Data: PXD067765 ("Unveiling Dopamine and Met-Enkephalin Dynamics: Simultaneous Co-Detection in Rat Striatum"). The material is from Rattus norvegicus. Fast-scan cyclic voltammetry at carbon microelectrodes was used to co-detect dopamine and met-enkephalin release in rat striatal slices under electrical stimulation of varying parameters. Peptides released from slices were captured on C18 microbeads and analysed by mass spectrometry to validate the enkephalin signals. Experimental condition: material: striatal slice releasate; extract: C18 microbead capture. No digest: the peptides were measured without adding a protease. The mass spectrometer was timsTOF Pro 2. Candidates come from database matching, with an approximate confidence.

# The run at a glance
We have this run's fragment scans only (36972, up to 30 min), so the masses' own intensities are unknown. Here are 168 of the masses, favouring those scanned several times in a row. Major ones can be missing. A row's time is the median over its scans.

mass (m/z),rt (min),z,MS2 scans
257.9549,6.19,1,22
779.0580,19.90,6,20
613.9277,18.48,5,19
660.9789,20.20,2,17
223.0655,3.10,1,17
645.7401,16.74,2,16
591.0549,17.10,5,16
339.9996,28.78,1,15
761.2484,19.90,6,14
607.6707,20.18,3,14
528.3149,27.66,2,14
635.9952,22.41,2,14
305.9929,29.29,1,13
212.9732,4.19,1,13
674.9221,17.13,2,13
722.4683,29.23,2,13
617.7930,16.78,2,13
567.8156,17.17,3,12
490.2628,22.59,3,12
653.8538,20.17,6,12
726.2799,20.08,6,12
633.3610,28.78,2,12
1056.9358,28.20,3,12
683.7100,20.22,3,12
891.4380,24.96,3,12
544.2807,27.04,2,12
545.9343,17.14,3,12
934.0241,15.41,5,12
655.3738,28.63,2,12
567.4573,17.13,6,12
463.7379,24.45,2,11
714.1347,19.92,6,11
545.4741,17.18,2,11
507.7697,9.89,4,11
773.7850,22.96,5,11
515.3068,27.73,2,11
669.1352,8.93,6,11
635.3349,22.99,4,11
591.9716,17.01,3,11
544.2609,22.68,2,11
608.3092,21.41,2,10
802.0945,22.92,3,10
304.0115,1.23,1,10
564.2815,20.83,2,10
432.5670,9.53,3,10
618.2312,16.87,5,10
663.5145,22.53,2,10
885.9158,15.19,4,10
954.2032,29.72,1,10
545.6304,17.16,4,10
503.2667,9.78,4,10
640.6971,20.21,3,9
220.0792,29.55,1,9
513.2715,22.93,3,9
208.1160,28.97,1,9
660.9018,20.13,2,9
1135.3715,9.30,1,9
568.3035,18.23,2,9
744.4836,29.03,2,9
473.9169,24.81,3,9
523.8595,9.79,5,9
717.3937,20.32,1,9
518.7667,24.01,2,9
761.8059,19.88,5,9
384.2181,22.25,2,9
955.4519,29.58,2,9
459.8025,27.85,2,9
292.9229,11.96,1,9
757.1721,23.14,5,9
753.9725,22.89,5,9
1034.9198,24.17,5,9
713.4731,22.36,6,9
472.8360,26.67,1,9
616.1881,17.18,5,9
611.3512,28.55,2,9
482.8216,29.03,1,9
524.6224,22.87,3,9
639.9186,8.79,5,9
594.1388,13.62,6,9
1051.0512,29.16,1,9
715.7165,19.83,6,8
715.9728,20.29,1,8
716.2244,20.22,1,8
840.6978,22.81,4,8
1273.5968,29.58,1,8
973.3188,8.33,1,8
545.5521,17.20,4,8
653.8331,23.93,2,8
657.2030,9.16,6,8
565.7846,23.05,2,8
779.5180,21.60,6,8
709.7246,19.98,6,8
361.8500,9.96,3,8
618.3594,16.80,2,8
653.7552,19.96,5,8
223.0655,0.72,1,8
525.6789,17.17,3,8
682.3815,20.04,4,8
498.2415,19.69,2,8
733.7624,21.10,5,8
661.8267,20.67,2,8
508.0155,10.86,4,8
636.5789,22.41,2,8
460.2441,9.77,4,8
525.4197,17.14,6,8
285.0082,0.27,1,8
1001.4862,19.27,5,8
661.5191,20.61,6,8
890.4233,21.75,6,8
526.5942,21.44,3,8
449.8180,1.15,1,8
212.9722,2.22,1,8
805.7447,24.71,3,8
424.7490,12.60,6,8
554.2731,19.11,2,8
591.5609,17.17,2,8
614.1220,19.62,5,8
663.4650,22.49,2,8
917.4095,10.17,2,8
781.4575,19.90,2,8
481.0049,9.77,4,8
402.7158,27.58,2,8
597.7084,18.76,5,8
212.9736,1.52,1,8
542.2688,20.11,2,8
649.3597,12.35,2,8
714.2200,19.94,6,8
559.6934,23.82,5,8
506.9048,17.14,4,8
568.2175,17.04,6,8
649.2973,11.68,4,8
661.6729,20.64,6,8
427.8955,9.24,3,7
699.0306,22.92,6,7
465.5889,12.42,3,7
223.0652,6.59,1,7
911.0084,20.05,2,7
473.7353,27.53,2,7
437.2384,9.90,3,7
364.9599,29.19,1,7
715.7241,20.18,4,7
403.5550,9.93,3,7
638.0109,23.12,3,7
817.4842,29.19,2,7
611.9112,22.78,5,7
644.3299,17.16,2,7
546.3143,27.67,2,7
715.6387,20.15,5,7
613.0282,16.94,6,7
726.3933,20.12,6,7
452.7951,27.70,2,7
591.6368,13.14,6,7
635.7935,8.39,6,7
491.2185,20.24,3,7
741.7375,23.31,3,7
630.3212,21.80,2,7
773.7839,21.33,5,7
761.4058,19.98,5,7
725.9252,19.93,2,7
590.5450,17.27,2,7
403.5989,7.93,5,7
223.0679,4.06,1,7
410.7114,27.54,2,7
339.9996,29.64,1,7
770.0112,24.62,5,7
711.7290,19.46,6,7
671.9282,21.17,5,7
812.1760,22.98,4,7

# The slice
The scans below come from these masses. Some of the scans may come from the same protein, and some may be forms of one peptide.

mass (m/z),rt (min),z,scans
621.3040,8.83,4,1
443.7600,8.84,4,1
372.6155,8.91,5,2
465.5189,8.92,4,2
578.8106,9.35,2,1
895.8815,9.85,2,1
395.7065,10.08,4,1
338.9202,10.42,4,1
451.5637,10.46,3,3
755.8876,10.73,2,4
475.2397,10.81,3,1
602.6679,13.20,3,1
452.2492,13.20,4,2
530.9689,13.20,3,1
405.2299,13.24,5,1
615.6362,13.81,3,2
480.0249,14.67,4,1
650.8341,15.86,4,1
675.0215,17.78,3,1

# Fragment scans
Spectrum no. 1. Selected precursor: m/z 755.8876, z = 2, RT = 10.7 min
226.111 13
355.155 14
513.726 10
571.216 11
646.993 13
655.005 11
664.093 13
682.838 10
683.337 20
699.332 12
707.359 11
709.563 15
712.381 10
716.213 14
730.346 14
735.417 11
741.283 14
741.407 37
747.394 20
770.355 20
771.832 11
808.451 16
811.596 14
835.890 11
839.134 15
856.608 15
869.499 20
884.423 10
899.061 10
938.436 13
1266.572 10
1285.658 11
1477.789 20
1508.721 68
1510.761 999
Matched peaks:
* 741.41 = y7
* 869.50 = y8 +K
* 1285.66 = y12
* 707.36 = y13^2 +Q
* 226.11 = b2 +PQ
* 355.16 = b3 +E
* 571.22 = b5 +SE
* 770.36 = b7 +AK
* 938.44 = b9 +PA
* 682.84 = b13^2
* 747.39 = parent-NH3^2
* 1510.76 = parent
First choice: PQESEAKPAPTEVK
Match probability: 0.90
Competing matches: nothing close

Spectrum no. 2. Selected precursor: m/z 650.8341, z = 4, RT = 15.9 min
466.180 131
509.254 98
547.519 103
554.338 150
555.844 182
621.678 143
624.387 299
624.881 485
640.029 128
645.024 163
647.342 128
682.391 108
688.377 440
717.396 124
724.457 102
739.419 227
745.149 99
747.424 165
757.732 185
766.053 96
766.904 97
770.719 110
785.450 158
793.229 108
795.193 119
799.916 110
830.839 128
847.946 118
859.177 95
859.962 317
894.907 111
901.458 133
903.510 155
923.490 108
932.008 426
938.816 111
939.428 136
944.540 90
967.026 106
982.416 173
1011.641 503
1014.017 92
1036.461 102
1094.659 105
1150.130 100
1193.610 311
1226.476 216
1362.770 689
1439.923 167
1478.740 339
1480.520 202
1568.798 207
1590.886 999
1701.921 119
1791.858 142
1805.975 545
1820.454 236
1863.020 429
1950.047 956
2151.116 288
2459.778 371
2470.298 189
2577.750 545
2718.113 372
Matched peaks:
* 1011.64 = y9
* 555.84 = y10^2 +V
* 624.39 = y11^2 +H
* 1362.77 = y12 +D
* 739.42 = y13^2 +D
* 1590.89 = y14 +I
* 859.96 = y15^2 +Q
* 1805.98 = y16 +S
* 903.51 = y16^2
* 1863.02 = y17 +G
* 932.01 = y17^2
* 621.68 = y17^3
* 1950.05 = y18 +S
* 688.38 = y19^3 +L
* 717.40 = y20^3 +S
* 1701.92 = y15-NH3
* 923.49 = y17-NH3^2
* 967.03 = y18-NH3^2
First choice: ESSFSLSGSQIDDHVPKRASARIL
Match probability: 0.99
Competing matches: nothing close

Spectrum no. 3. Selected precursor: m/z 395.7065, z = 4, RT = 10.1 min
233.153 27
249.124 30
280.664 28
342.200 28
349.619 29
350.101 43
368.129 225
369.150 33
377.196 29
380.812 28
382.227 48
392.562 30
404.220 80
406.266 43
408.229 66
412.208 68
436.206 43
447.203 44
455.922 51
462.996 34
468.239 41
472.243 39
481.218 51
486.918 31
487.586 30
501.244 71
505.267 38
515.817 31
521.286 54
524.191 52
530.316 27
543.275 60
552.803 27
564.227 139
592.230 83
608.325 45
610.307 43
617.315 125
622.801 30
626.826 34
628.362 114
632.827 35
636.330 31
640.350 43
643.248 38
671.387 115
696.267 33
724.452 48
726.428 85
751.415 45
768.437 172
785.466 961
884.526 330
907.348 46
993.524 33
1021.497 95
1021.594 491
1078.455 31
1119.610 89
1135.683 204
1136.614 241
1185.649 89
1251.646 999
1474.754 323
Matched peaks:
* 404.22 = y4
* 280.66 = y5^2 +R
* 785.47 = y7 +PK
* 884.53 = y8 +V
* 1021.59 = y9 +H
* 1136.61 = y10 +D
* 1251.65 = y11 +D
* 671.39 = y6-NH3
* 768.44 = y7-NH3
* 617.32 = y11-H2O^2
* 1474.75 = y13-H2O
First choice: SQIDDHVPKRASAR
Match probability: 0.99
Competing matches: nothing close

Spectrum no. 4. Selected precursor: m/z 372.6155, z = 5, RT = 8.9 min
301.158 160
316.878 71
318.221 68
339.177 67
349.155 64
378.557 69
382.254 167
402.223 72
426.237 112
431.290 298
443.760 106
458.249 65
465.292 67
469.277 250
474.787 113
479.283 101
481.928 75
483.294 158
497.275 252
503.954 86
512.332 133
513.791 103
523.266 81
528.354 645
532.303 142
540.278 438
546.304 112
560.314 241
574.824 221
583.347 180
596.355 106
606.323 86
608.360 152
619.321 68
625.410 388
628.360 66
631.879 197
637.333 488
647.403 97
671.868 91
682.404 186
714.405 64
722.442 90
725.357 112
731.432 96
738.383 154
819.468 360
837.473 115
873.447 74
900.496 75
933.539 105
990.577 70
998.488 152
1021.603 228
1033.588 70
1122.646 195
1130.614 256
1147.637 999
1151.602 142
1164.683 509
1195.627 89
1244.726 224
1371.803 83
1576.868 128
Matched peaks:
* 528.35 = y4
* 625.41 = y5 +P
* 1164.68 = y10
* 731.43 = y13^2 +VTP
* 301.16 = b3 +SGR
* 497.28 = b5 +PV
* 1147.64 = y10-NH3
* 1244.73 = y11-NH3
* 339.18 = b7-H2O^2
* 469.28 = a5
* 426.24 = int PRTA
* 540.28 = int PRTAN
* 637.33 = int PPRTAN
First choice: SGRPVTPPRTANPPKKR
Match probability: 0.90
Competing matches: nothing close

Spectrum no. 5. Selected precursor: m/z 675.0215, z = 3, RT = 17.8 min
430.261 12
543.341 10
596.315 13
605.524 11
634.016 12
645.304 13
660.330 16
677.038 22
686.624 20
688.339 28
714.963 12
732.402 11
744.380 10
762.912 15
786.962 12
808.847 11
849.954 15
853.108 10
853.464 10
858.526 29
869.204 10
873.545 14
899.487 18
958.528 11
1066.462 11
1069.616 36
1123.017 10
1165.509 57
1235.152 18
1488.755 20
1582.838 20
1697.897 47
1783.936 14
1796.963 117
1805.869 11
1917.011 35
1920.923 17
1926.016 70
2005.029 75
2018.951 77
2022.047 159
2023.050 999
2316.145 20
Matched peaks:
* 858.53 = y8
* 1069.62 = y10 +PN
* 1697.90 = y15
* 1796.96 = y16 +V
* 1926.02 = y17 +E
* 688.34 = b12^2
* 1488.76 = b13 +L
* 2023.05 = parent
First choice: PEVDEDRIPNPLLKSTLS
Match probability: 0.90
Competing matches: nothing close

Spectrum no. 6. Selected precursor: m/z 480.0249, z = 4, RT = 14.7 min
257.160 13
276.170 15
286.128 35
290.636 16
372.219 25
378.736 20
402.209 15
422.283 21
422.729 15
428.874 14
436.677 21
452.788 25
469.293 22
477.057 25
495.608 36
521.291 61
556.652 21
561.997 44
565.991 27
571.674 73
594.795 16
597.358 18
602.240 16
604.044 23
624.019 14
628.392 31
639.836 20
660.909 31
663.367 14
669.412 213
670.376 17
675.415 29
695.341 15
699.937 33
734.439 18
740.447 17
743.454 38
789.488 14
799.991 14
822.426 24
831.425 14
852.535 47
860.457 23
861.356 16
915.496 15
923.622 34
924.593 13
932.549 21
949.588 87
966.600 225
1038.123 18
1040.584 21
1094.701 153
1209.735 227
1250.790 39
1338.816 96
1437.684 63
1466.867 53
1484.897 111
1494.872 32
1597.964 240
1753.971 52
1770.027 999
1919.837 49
Matched peaks:
* 628.39 = y5
* 378.74 = y6^2 +K
* 966.60 = y8 +PI
* 1094.70 = y9 +K
* 1209.74 = y10 +D
* 669.41 = y11^2 +K
* 1484.90 = y12 +F
* 1597.96 = y13 +I
* 571.67 = y14^3 +D
* 1770.03 = y15 +G
* 852.54 = y7-NH3
* 949.59 = y8-NH3
* 660.91 = y11-NH3^2
* 1466.87 = y12-H2O
* 734.44 = y12-NH3^2
* 276.17 = int FK
* 372.22 = int KDK
First choice: FGDIFKDKPIKLRPRS
Match probability: 0.99
Competing matches: nothing close

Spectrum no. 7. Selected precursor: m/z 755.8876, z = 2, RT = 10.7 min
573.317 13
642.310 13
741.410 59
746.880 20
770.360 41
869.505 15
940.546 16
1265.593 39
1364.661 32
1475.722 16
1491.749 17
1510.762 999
Same precursor as scan 1 and at about the same time. Shared peaks include scan 1's b7, y7 and y8.
Matched peaks:
* 573.32 = y5
* 741.41 = y7 +PA
* 869.51 = y8 +K
* 940.55 = y9 +A
* 770.36 = b7
* 1265.59 = b12
* 1364.66 = b13 +V
* 746.88 = parent-H2O^2
* 1510.76 = parent
First choice: PQESEAKPAPTEVK
Match probability: 0.90
Competing matches: nothing close

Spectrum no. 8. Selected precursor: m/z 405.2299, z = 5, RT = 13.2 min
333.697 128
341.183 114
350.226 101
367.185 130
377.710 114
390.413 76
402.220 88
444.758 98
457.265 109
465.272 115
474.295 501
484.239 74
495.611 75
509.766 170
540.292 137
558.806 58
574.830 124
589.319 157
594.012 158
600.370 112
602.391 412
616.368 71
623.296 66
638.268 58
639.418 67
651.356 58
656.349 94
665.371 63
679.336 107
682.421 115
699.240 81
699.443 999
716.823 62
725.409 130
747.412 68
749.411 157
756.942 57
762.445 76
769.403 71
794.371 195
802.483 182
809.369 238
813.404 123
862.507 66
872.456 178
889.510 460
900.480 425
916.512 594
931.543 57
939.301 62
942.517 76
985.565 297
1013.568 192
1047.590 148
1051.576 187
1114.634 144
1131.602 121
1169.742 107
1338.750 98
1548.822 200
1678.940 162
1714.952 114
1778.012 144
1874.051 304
Matched peaks:
* 474.30 = y4
* 602.39 = y5 +K
* 699.44 = y6 +P
* 350.23 = y6^2
* 862.51 = y7 +Y
* 756.94 = y12^2
* 1778.01 = y14 +HK
* 889.51 = y14^2
* 333.70 = b5^2
* 900.48 = b7 +PH
* 1548.82 = b12
* 457.27 = y4-NH3
* 682.42 = y6-NH3
* 1338.75 = y11-H2O
* 616.37 = int PHKRP
First choice: FPHKRPHFLYPKSRLV
Match probability: 0.99
Competing matches: nothing close

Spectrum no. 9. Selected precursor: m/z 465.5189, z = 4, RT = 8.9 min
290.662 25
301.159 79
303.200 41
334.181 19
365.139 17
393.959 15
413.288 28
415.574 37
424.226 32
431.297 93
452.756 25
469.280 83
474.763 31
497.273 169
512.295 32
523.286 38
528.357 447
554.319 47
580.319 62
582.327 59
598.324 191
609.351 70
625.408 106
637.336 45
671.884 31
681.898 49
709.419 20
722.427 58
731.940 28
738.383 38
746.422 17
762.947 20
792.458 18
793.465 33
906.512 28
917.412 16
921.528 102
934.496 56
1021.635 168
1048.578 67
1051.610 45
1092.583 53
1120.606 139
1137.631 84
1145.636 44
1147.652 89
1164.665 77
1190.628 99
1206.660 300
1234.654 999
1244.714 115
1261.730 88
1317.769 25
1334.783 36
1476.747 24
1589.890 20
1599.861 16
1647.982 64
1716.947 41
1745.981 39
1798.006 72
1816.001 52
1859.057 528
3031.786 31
Same neutral mass as scan 4, at another charge and at about the same time. Recurring here: that scan's b3, b5, y4, y5 and y10.
Matched peaks:
* 431.30 = y3 +KKR
* 528.36 = y4 +P
* 625.41 = y5 +P
* 1164.67 = y10
* 1261.73 = y11 +P
* 681.90 = y12^2 +T
* 301.16 = b3 +SGR
* 497.27 = b5 +PV
* 598.32 = b6 +T
* 474.76 = b9^2 +PPR
* 1120.61 = b11 +TA
* 1234.65 = b12 +N
* 413.29 = y3-H2O
* 722.43 = y6-NH3
* 793.47 = y7-NH3
* 1147.65 = y10-NH3
* 1244.71 = y11-NH3
* 580.32 = b6-H2O
* 290.66 = b6-H2O^2
* 469.28 = a5
* 1206.66 = a12
* 1859.06 = parent
* 523.29 = int PPRTA
* 637.34 = int PPRTAN
First choice: SGRPVTPPRTANPPKKR
Match probability: 0.99
Competing matches: nothing close

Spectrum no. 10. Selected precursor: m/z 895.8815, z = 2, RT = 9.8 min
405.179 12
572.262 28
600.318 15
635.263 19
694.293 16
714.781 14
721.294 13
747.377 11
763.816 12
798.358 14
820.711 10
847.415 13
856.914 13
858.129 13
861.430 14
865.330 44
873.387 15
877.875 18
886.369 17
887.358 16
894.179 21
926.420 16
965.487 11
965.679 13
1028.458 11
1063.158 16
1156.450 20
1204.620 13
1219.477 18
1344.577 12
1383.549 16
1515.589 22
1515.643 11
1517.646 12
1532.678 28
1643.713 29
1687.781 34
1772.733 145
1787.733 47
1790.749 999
Matched peaks:
* 635.26 = y6
* 865.33 = y8 +TE
* 1219.48 = y12
* 572.26 = b5
* 798.36 = b7 +PE
* 926.42 = b9 +GA
* 1344.58 = b13
* 1515.64 = b15 +GN
* 1643.71 = b16 +Q
* 1383.55 = b14-H2O
* 887.36 = parent-NH3^2
* 1790.75 = parent
First choice: KQGEEPEGATESTGNQE
Match probability: 0.90
Competing matches: nothing close

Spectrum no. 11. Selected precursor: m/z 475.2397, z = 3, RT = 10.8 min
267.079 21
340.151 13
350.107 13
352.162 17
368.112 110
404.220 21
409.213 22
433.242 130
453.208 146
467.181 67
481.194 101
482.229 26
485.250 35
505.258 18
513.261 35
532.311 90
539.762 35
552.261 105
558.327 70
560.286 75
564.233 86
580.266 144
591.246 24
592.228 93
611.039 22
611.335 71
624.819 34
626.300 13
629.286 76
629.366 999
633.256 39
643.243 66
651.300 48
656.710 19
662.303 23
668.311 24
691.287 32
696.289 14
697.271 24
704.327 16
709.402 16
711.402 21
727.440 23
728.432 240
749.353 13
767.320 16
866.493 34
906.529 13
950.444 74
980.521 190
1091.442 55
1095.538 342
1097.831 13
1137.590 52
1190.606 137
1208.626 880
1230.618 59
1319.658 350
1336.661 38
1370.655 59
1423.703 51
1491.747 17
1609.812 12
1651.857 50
Compared with scan 3, the neutral mass is about 156.10 Da lighter. Shifted by that mass: that scan's y7 to 629.37 (y6 here), y8 to 728.43 (y7 here), y10 to 980.52 (y9 here), y11 to 1095.54 (y10 here).
Matched peaks:
* 404.22 = y4
* 532.31 = y5 +K
* 629.37 = y6 +P
* 728.43 = y7 +V
* 433.24 = y8^2 +H
* 980.52 = y9 +D
* 1095.54 = y10 +D
* 1208.63 = y11 +I
* 1336.66 = y12 +Q
* 696.29 = b6
* 711.40 = y7-NH3
* 539.76 = y10-NH3^2
* 1190.61 = y11-H2O
* 1319.66 = y12-NH3
* 1230.62 = b11-NH3
* 1423.70 = parent
* 352.16 = int DHV
* 368.11 = int DDH
* 467.18 = int DDHV
* 481.19 = int IDDH
First choice: SQIDDHVPKRASA
Match probability: 0.99
Competing matches: nothing close

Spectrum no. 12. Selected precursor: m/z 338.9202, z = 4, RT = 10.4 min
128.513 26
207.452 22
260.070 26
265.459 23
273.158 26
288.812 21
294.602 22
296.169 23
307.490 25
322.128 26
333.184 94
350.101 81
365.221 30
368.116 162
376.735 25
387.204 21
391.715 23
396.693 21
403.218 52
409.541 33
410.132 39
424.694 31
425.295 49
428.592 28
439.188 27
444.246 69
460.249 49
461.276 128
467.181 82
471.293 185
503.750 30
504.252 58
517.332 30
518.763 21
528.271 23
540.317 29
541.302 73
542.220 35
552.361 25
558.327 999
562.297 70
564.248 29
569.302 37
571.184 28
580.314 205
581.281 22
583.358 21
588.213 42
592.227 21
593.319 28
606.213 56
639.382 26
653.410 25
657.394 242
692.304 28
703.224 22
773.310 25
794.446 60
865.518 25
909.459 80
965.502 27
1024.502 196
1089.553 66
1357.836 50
Relative to scan 11, the neutral mass is about 71.05 Da lighter. Shifted by that mass: scan 11's y4 to 333.18 (y3 here), y5 to 461.28 (y4 here), y6 to 558.33 (y5 here), y7 to 657.39 (y6 here), y10 to 1024.50 (y9 here).
Matched peaks:
* 333.18 = y3 +RAS
* 461.28 = y4 +K
* 558.33 = y5 +P
* 657.39 = y6 +V
* 794.45 = y7 +H
* 1024.50 = y9 +DD
* 569.30 = y10^2 +I
* 444.25 = y4-NH3
* 540.32 = y5-H2O
* 541.30 = y5-NH3
* 639.38 = y6-H2O
* 503.75 = y9-H2O^2
* 368.12 = int DDH
* 467.18 = int DDHV
First choice: SQIDDHVPKRAS
Match probability: 0.90
Competing matches: nothing close

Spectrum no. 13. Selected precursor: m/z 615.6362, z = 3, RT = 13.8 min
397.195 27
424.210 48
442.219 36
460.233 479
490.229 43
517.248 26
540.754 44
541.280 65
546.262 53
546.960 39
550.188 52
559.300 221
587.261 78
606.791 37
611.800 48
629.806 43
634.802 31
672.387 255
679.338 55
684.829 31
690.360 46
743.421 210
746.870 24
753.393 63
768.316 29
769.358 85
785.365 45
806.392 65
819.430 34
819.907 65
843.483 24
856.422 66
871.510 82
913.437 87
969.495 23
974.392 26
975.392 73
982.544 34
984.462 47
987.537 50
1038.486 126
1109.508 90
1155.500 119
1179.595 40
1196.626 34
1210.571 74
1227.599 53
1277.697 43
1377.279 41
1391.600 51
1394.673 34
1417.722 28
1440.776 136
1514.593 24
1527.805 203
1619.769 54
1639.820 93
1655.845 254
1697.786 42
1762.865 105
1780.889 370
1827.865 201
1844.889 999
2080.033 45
Matched peaks:
* 460.23 = y4
* 559.30 = y5 +V
* 672.39 = y6 +I
* 743.42 = y7 +A
* 871.51 = y8 +K
* 1277.70 = y11 +KYD
* 1440.78 = y12 +Y
* 1527.81 = y13 +S
* 1655.85 = y14 +Q
* 974.39 = b7
* 587.26 = b9^2 +KA
* 806.39 = b13^2
* 442.22 = y4-H2O
* 541.28 = y5-H2O
* 969.50 = y9-NH3
* 819.43 = y14-H2O^2
* 819.91 = y14-NH3^2
* 550.19 = b4-H2O
* 1038.49 = b8-CH4SO
* 1109.51 = b9-CH4SO
* 1155.50 = b9-H2O
* 634.80 = b10-H2O^2
* 684.83 = b11-NH3^2
* 1844.89 = parent
First choice: (ac)-M(ox)QSYKYDKAIVPESK
Match probability: 0.99
Competing matches: nothing close

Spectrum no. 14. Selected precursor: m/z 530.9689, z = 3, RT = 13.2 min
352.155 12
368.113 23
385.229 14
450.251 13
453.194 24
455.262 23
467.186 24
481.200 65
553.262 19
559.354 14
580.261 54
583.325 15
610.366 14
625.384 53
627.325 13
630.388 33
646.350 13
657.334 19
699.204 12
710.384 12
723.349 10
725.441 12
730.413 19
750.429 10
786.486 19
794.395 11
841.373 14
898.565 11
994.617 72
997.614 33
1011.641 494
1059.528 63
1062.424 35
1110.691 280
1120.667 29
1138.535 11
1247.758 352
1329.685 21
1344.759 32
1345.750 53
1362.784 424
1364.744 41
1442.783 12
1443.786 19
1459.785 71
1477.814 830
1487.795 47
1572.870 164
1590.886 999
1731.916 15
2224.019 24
Matched peaks:
* 559.35 = y5
* 630.39 = y6 +A
* 786.49 = y7 +R
* 1011.64 = y9 +PK
* 1110.69 = y10 +V
* 1247.76 = y11 +H
* 1362.78 = y12 +D
* 1477.81 = y13 +D
* 481.20 = b4
* 580.26 = b5 +V
* 1459.79 = b13
* 730.41 = b13^2
* 385.23 = y7-NH3^2
* 994.62 = y9-NH3
* 1344.76 = y12-H2O
* 1345.75 = y12-NH3
* 1329.69 = b12-NH3
* 1442.78 = b13-NH3
* 1590.89 = parent
* 352.16 = int DHV
* 368.11 = int DDH
* 467.19 = int DDHV
* 1443.79 = b13-NH3 M+1
First choice: IDDHVPKRASARIL
Match probability: 0.99
Competing matches: nothing close

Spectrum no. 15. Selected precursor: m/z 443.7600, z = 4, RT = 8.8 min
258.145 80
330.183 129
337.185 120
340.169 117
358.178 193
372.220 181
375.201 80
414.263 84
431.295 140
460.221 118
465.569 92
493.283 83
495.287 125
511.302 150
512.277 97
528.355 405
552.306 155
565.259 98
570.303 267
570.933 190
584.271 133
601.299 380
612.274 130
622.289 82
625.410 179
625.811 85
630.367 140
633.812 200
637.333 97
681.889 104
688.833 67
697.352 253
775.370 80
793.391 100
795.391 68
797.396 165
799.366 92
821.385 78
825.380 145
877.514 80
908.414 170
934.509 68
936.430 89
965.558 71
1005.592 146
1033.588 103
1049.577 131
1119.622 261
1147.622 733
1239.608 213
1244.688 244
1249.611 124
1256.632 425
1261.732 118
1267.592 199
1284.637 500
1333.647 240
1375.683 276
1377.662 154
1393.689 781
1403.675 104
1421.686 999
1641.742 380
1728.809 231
Relative to scan 9, the neutral mass is about 87.04 Da lighter. The peaks in common include that scan's y3, y4, y5, y11 and y12^2. Moved by the same mass: scan 9's b11 to 1033.59 (b10 here), b12 to 1147.62 (b11 here).
Matched peaks:
* 431.30 = y3 +KKR
* 528.36 = y4 +P
* 625.41 = y5 +P
* 1261.73 = y11
* 681.89 = y12^2 +T
* 511.30 = b5
* 1033.59 = b10
* 1147.62 = b11 +N
* 1244.69 = b12 +P
* 414.26 = y3-NH3
* 493.28 = b5-H2O
* 1005.59 = a10
* 1119.62 = a11
First choice: GRPVTPPRTANPPKKR
Match probability: 0.90
Competing matches: nothing close

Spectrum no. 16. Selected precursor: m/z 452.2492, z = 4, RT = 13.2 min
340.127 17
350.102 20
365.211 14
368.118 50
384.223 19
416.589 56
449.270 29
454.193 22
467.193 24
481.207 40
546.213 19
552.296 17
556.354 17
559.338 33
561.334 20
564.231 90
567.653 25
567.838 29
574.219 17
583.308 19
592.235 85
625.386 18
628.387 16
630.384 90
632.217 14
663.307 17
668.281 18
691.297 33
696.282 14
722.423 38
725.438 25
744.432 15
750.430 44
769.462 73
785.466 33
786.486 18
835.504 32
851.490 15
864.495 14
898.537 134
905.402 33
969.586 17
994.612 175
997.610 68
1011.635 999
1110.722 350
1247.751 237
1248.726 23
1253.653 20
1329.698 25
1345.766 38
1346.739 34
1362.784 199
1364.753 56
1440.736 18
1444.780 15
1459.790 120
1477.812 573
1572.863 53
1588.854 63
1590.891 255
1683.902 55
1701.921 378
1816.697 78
Against scan 14, the neutral mass is about 215.08 Da heavier. The peaks in common include that scan's y6, y7, y9, y11, y12 and y13. Shifted by that mass: that scan's b4 to 696.28 (b6 here).
Matched peaks:
* 559.34 = y5
* 630.38 = y6 +A
* 786.49 = y7 +R
* 1011.64 = y9 +PK
* 1110.72 = y10 +V
* 1247.75 = y11 +H
* 416.59 = y11^3
* 1362.78 = y12 +D
* 1477.81 = y13 +D
* 1590.89 = y14 +I
* 696.28 = b6
* 769.46 = y7-NH3
* 449.27 = y8-NH3^2
* 994.61 = y9-NH3
* 1345.77 = y12-NH3
* 1459.79 = y13-H2O
* 1572.86 = y14-H2O
* 1701.92 = y15-NH3
* 340.13 = b6-NH3^2
* 368.12 = int DDH
First choice: SQIDDHVPKRASARIL
Match probability: 0.99
Competing matches: nothing close

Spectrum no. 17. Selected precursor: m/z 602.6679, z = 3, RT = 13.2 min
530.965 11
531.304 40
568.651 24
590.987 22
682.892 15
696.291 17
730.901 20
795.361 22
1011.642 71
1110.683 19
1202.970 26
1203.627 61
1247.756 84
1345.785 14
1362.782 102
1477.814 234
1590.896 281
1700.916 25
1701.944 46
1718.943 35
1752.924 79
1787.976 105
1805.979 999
The same neutral mass as scan 16, at another charge and at about the same time. Recurring here: that scan's b6, y9, y11, y12, y13 and y14.
Matched peaks:
* 1011.64 = y9
* 1110.68 = y10 +V
* 1247.76 = y11 +H
* 1362.78 = y12 +D
* 1477.81 = y13 +D
* 1590.90 = y14 +I
* 530.97 = y14^3
* 1718.94 = y15 +Q
* 696.29 = b6
* 795.36 = b7 +V
* 1345.79 = y12-NH3
* 730.90 = y13-NH3^2
* 1700.92 = y15-H2O
* 1701.94 = y15-NH3
* 1805.98 = parent
First choice: SQIDDHVPKRASARIL
Match probability: 0.90
Competing matches: nothing close

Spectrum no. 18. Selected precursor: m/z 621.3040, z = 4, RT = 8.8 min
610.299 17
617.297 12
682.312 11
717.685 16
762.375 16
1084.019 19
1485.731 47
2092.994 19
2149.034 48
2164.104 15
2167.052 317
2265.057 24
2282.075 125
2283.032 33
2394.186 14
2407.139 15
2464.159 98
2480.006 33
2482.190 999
Matched peaks:
* 1485.73 = y13
* 2167.05 = y19
* 1084.02 = y19^2
* 2282.08 = y20 +D
* 2407.14 = b21
* 2149.03 = y19-H2O
* 2265.06 = y20-NH3
* 2482.19 = parent
* 682.31 = int PSERPD
First choice: SLDPSERPDSSRERTSRGKQHG
Match probability: 0.60
Competing matches: nothing close

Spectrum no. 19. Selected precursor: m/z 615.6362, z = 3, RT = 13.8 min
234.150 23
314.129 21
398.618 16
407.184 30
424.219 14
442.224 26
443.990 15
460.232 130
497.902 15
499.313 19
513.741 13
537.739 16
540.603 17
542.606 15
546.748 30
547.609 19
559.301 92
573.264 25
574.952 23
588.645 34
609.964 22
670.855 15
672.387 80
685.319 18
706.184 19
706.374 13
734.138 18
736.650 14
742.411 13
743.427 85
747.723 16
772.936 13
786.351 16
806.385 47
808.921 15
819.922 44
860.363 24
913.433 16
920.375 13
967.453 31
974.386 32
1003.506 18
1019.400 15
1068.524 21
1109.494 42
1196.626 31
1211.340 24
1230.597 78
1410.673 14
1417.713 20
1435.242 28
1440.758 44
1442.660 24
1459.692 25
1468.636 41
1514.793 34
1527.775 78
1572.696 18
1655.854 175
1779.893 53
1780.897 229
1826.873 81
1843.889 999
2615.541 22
Same precursor as scan 13 and at about the same time. Recurring here: that scan's b13^2, y4, y5, y6, y7, y12, y13 and y14.
Matched peaks:
* 460.23 = y4
* 559.30 = y5 +V
* 672.39 = y6 +I
* 743.43 = y7 +A
* 1440.76 = y12
* 1527.78 = y13 +S
* 1655.85 = y14 +Q
* 974.39 = b7
* 806.39 = b13^2
* 442.22 = y4-H2O
* 819.92 = y14-NH3^2
* 609.96 = parent-NH3^3
* 314.13 = int PES
* 407.18 = int KYD
First choice: (ac)-M(ox)QSYKYDKAIVPESK
Match probability: 0.99
Competing matches: nothing close

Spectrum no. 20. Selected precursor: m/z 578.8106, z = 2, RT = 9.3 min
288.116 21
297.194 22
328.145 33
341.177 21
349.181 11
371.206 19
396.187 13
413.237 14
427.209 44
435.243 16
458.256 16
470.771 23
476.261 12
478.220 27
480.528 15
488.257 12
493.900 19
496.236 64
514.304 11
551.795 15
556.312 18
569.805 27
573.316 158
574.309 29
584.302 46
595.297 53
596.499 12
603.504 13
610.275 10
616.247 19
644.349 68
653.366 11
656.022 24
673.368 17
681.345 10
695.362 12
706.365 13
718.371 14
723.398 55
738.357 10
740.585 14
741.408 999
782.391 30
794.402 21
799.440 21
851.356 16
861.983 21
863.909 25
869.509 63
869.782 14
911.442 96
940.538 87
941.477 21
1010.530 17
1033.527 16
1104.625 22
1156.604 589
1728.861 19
Compared with scan 7, the neutral mass is about 354.15 Da lighter. Shared peaks include scan 7's y5, y7, y8 and y9. Moved by the same mass: scan 7's b12 to 911.44 (b9 here), b13 to 1010.53 (b10 here).
Matched peaks:
* 476.26 = y4
* 573.32 = y5 +P
* 644.35 = y6 +A
* 741.41 = y7 +P
* 371.21 = y7^2
* 869.51 = y8 +K
* 435.24 = y8^2
* 940.54 = y9 +A
* 470.77 = y9^2
* 288.12 = b3 +SEA
* 584.30 = b6 +KPA
* 681.35 = b7 +P
* 341.18 = b7^2
* 782.39 = b8 +T
* 911.44 = b9 +E
* 1010.53 = b10 +V
* 458.26 = y4-H2O
* 723.40 = y7-H2O
* 496.24 = b5-NH3
* 569.81 = parent-H2O^2
* 1156.60 = parent
* 328.15 = int PTE
* 427.21 = int PTEV
* 595.30 = int PAPTEV
First choice: SEAKPAPTEVK
Match probability: 0.99
Competing matches: nothing close

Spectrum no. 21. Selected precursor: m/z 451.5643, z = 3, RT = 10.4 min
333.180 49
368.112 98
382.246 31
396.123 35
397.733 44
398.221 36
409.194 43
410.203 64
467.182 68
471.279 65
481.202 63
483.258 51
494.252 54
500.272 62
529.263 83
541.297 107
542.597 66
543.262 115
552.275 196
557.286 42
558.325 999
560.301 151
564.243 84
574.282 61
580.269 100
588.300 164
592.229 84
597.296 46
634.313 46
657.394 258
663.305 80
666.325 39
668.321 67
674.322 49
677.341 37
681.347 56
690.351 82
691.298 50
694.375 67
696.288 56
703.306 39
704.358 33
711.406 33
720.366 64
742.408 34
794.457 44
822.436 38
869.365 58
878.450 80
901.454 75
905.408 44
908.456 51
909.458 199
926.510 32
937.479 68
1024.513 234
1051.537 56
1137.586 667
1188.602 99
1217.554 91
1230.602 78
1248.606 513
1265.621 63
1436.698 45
The same neutral mass as scan 12, in a different charge state and at about the same time. The peaks in common include that scan's y3, y5, y6, y7 and y9.
Matched peaks:
* 333.18 = y3 +RAS
* 558.33 = y5 +PK
* 657.39 = y6 +V
* 794.46 = y7 +H
* 397.73 = y7^2
* 909.46 = y8 +D
* 1024.51 = y9 +D
* 1137.59 = y10 +I
* 1265.62 = y11 +Q
* 696.29 = b6
* 541.30 = y5-NH3
* 560.30 = y10-H2O^2
* 1248.61 = y11-NH3
* 580.27 = b10-NH3^2
* 1230.60 = b11-NH3
* 368.11 = int DDH
* 382.25 = int PKR
* 467.18 = int DDHV
* 481.20 = int IDDH
First choice: SQIDDHVPKRAS
Match probability: 0.99
Competing matches: nothing close

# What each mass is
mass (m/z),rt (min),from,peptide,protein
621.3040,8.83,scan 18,SLDPSERPDSSRERTSRGKQHG (uncertain),"Gpr158, if the peptide is right"
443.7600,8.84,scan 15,GRPVTPPRTANPPKKR,Ppp1cb
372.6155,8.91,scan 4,SGRPVTPPRTANPPKKR,Ppp1cb
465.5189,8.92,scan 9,SGRPVTPPRTANPPKKR,Ppp1cb
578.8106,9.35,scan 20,SEAKPAPTEVK,Ncam1
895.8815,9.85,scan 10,KQGEEPEGATESTGNQE,Ppp1r1a
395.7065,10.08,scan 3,SQIDDHVPKRASAR,Dpysl5
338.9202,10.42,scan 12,SQIDDHVPKRAS,Dpysl5
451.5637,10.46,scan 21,SQIDDHVPKRAS,Dpysl5
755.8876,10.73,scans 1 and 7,PQESEAKPAPTEVK,Ncam1
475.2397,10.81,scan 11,SQIDDHVPKRASA,Dpysl5
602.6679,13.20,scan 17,SQIDDHVPKRASARIL,Dpysl5
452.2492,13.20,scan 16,SQIDDHVPKRASARIL,Dpysl5
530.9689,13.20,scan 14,IDDHVPKRASARIL,Dpysl5
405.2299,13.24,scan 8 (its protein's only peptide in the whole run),FPHKRPHFLYPKSRLV,Clu (rests on one peptide)
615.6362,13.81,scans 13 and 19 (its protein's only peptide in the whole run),(ac)-M(ox)QSYKYDKAIVPESK,Plpp3 (rests on one peptide)
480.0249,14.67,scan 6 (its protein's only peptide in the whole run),FGDIFKDKPIKLRPRS,Sh3kbp1 (rests on one peptide)
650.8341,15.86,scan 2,ESSFSLSGSQIDDHVPKRASARIL,Dpysl5
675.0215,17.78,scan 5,PEVDEDRIPNPLLKSTLS,Ppp1r1a

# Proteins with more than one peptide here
- Scans 1, 7 and 20: 2 peptides of Neural cell adhesion molecule 1 (Ncam1, P13596). These scans cover residues 829-842 of its 858 residues.
- Scans 2, 3, 11, 12, 14, 16, 17 and 21: 6 peptides of Dihydropyrimidinase-related protein 5 (Dpysl5, Q9JHU0). These scans cover residues 530-553 of its 564 residues.
- Scans 4, 9 and 15: 2 peptides of Serine/threonine-protein phosphatase PP1-beta catalytic subunit (Ppp1cb, P62142). These scans cover residues 311-327 of its 327 residues.
- Scans 5 and 10: 2 peptides of Protein phosphatase 1 regulatory subunit 1A (Ppp1r1a, P19103). These scans cover residues 48-65 and 96-112 of its 171 residues.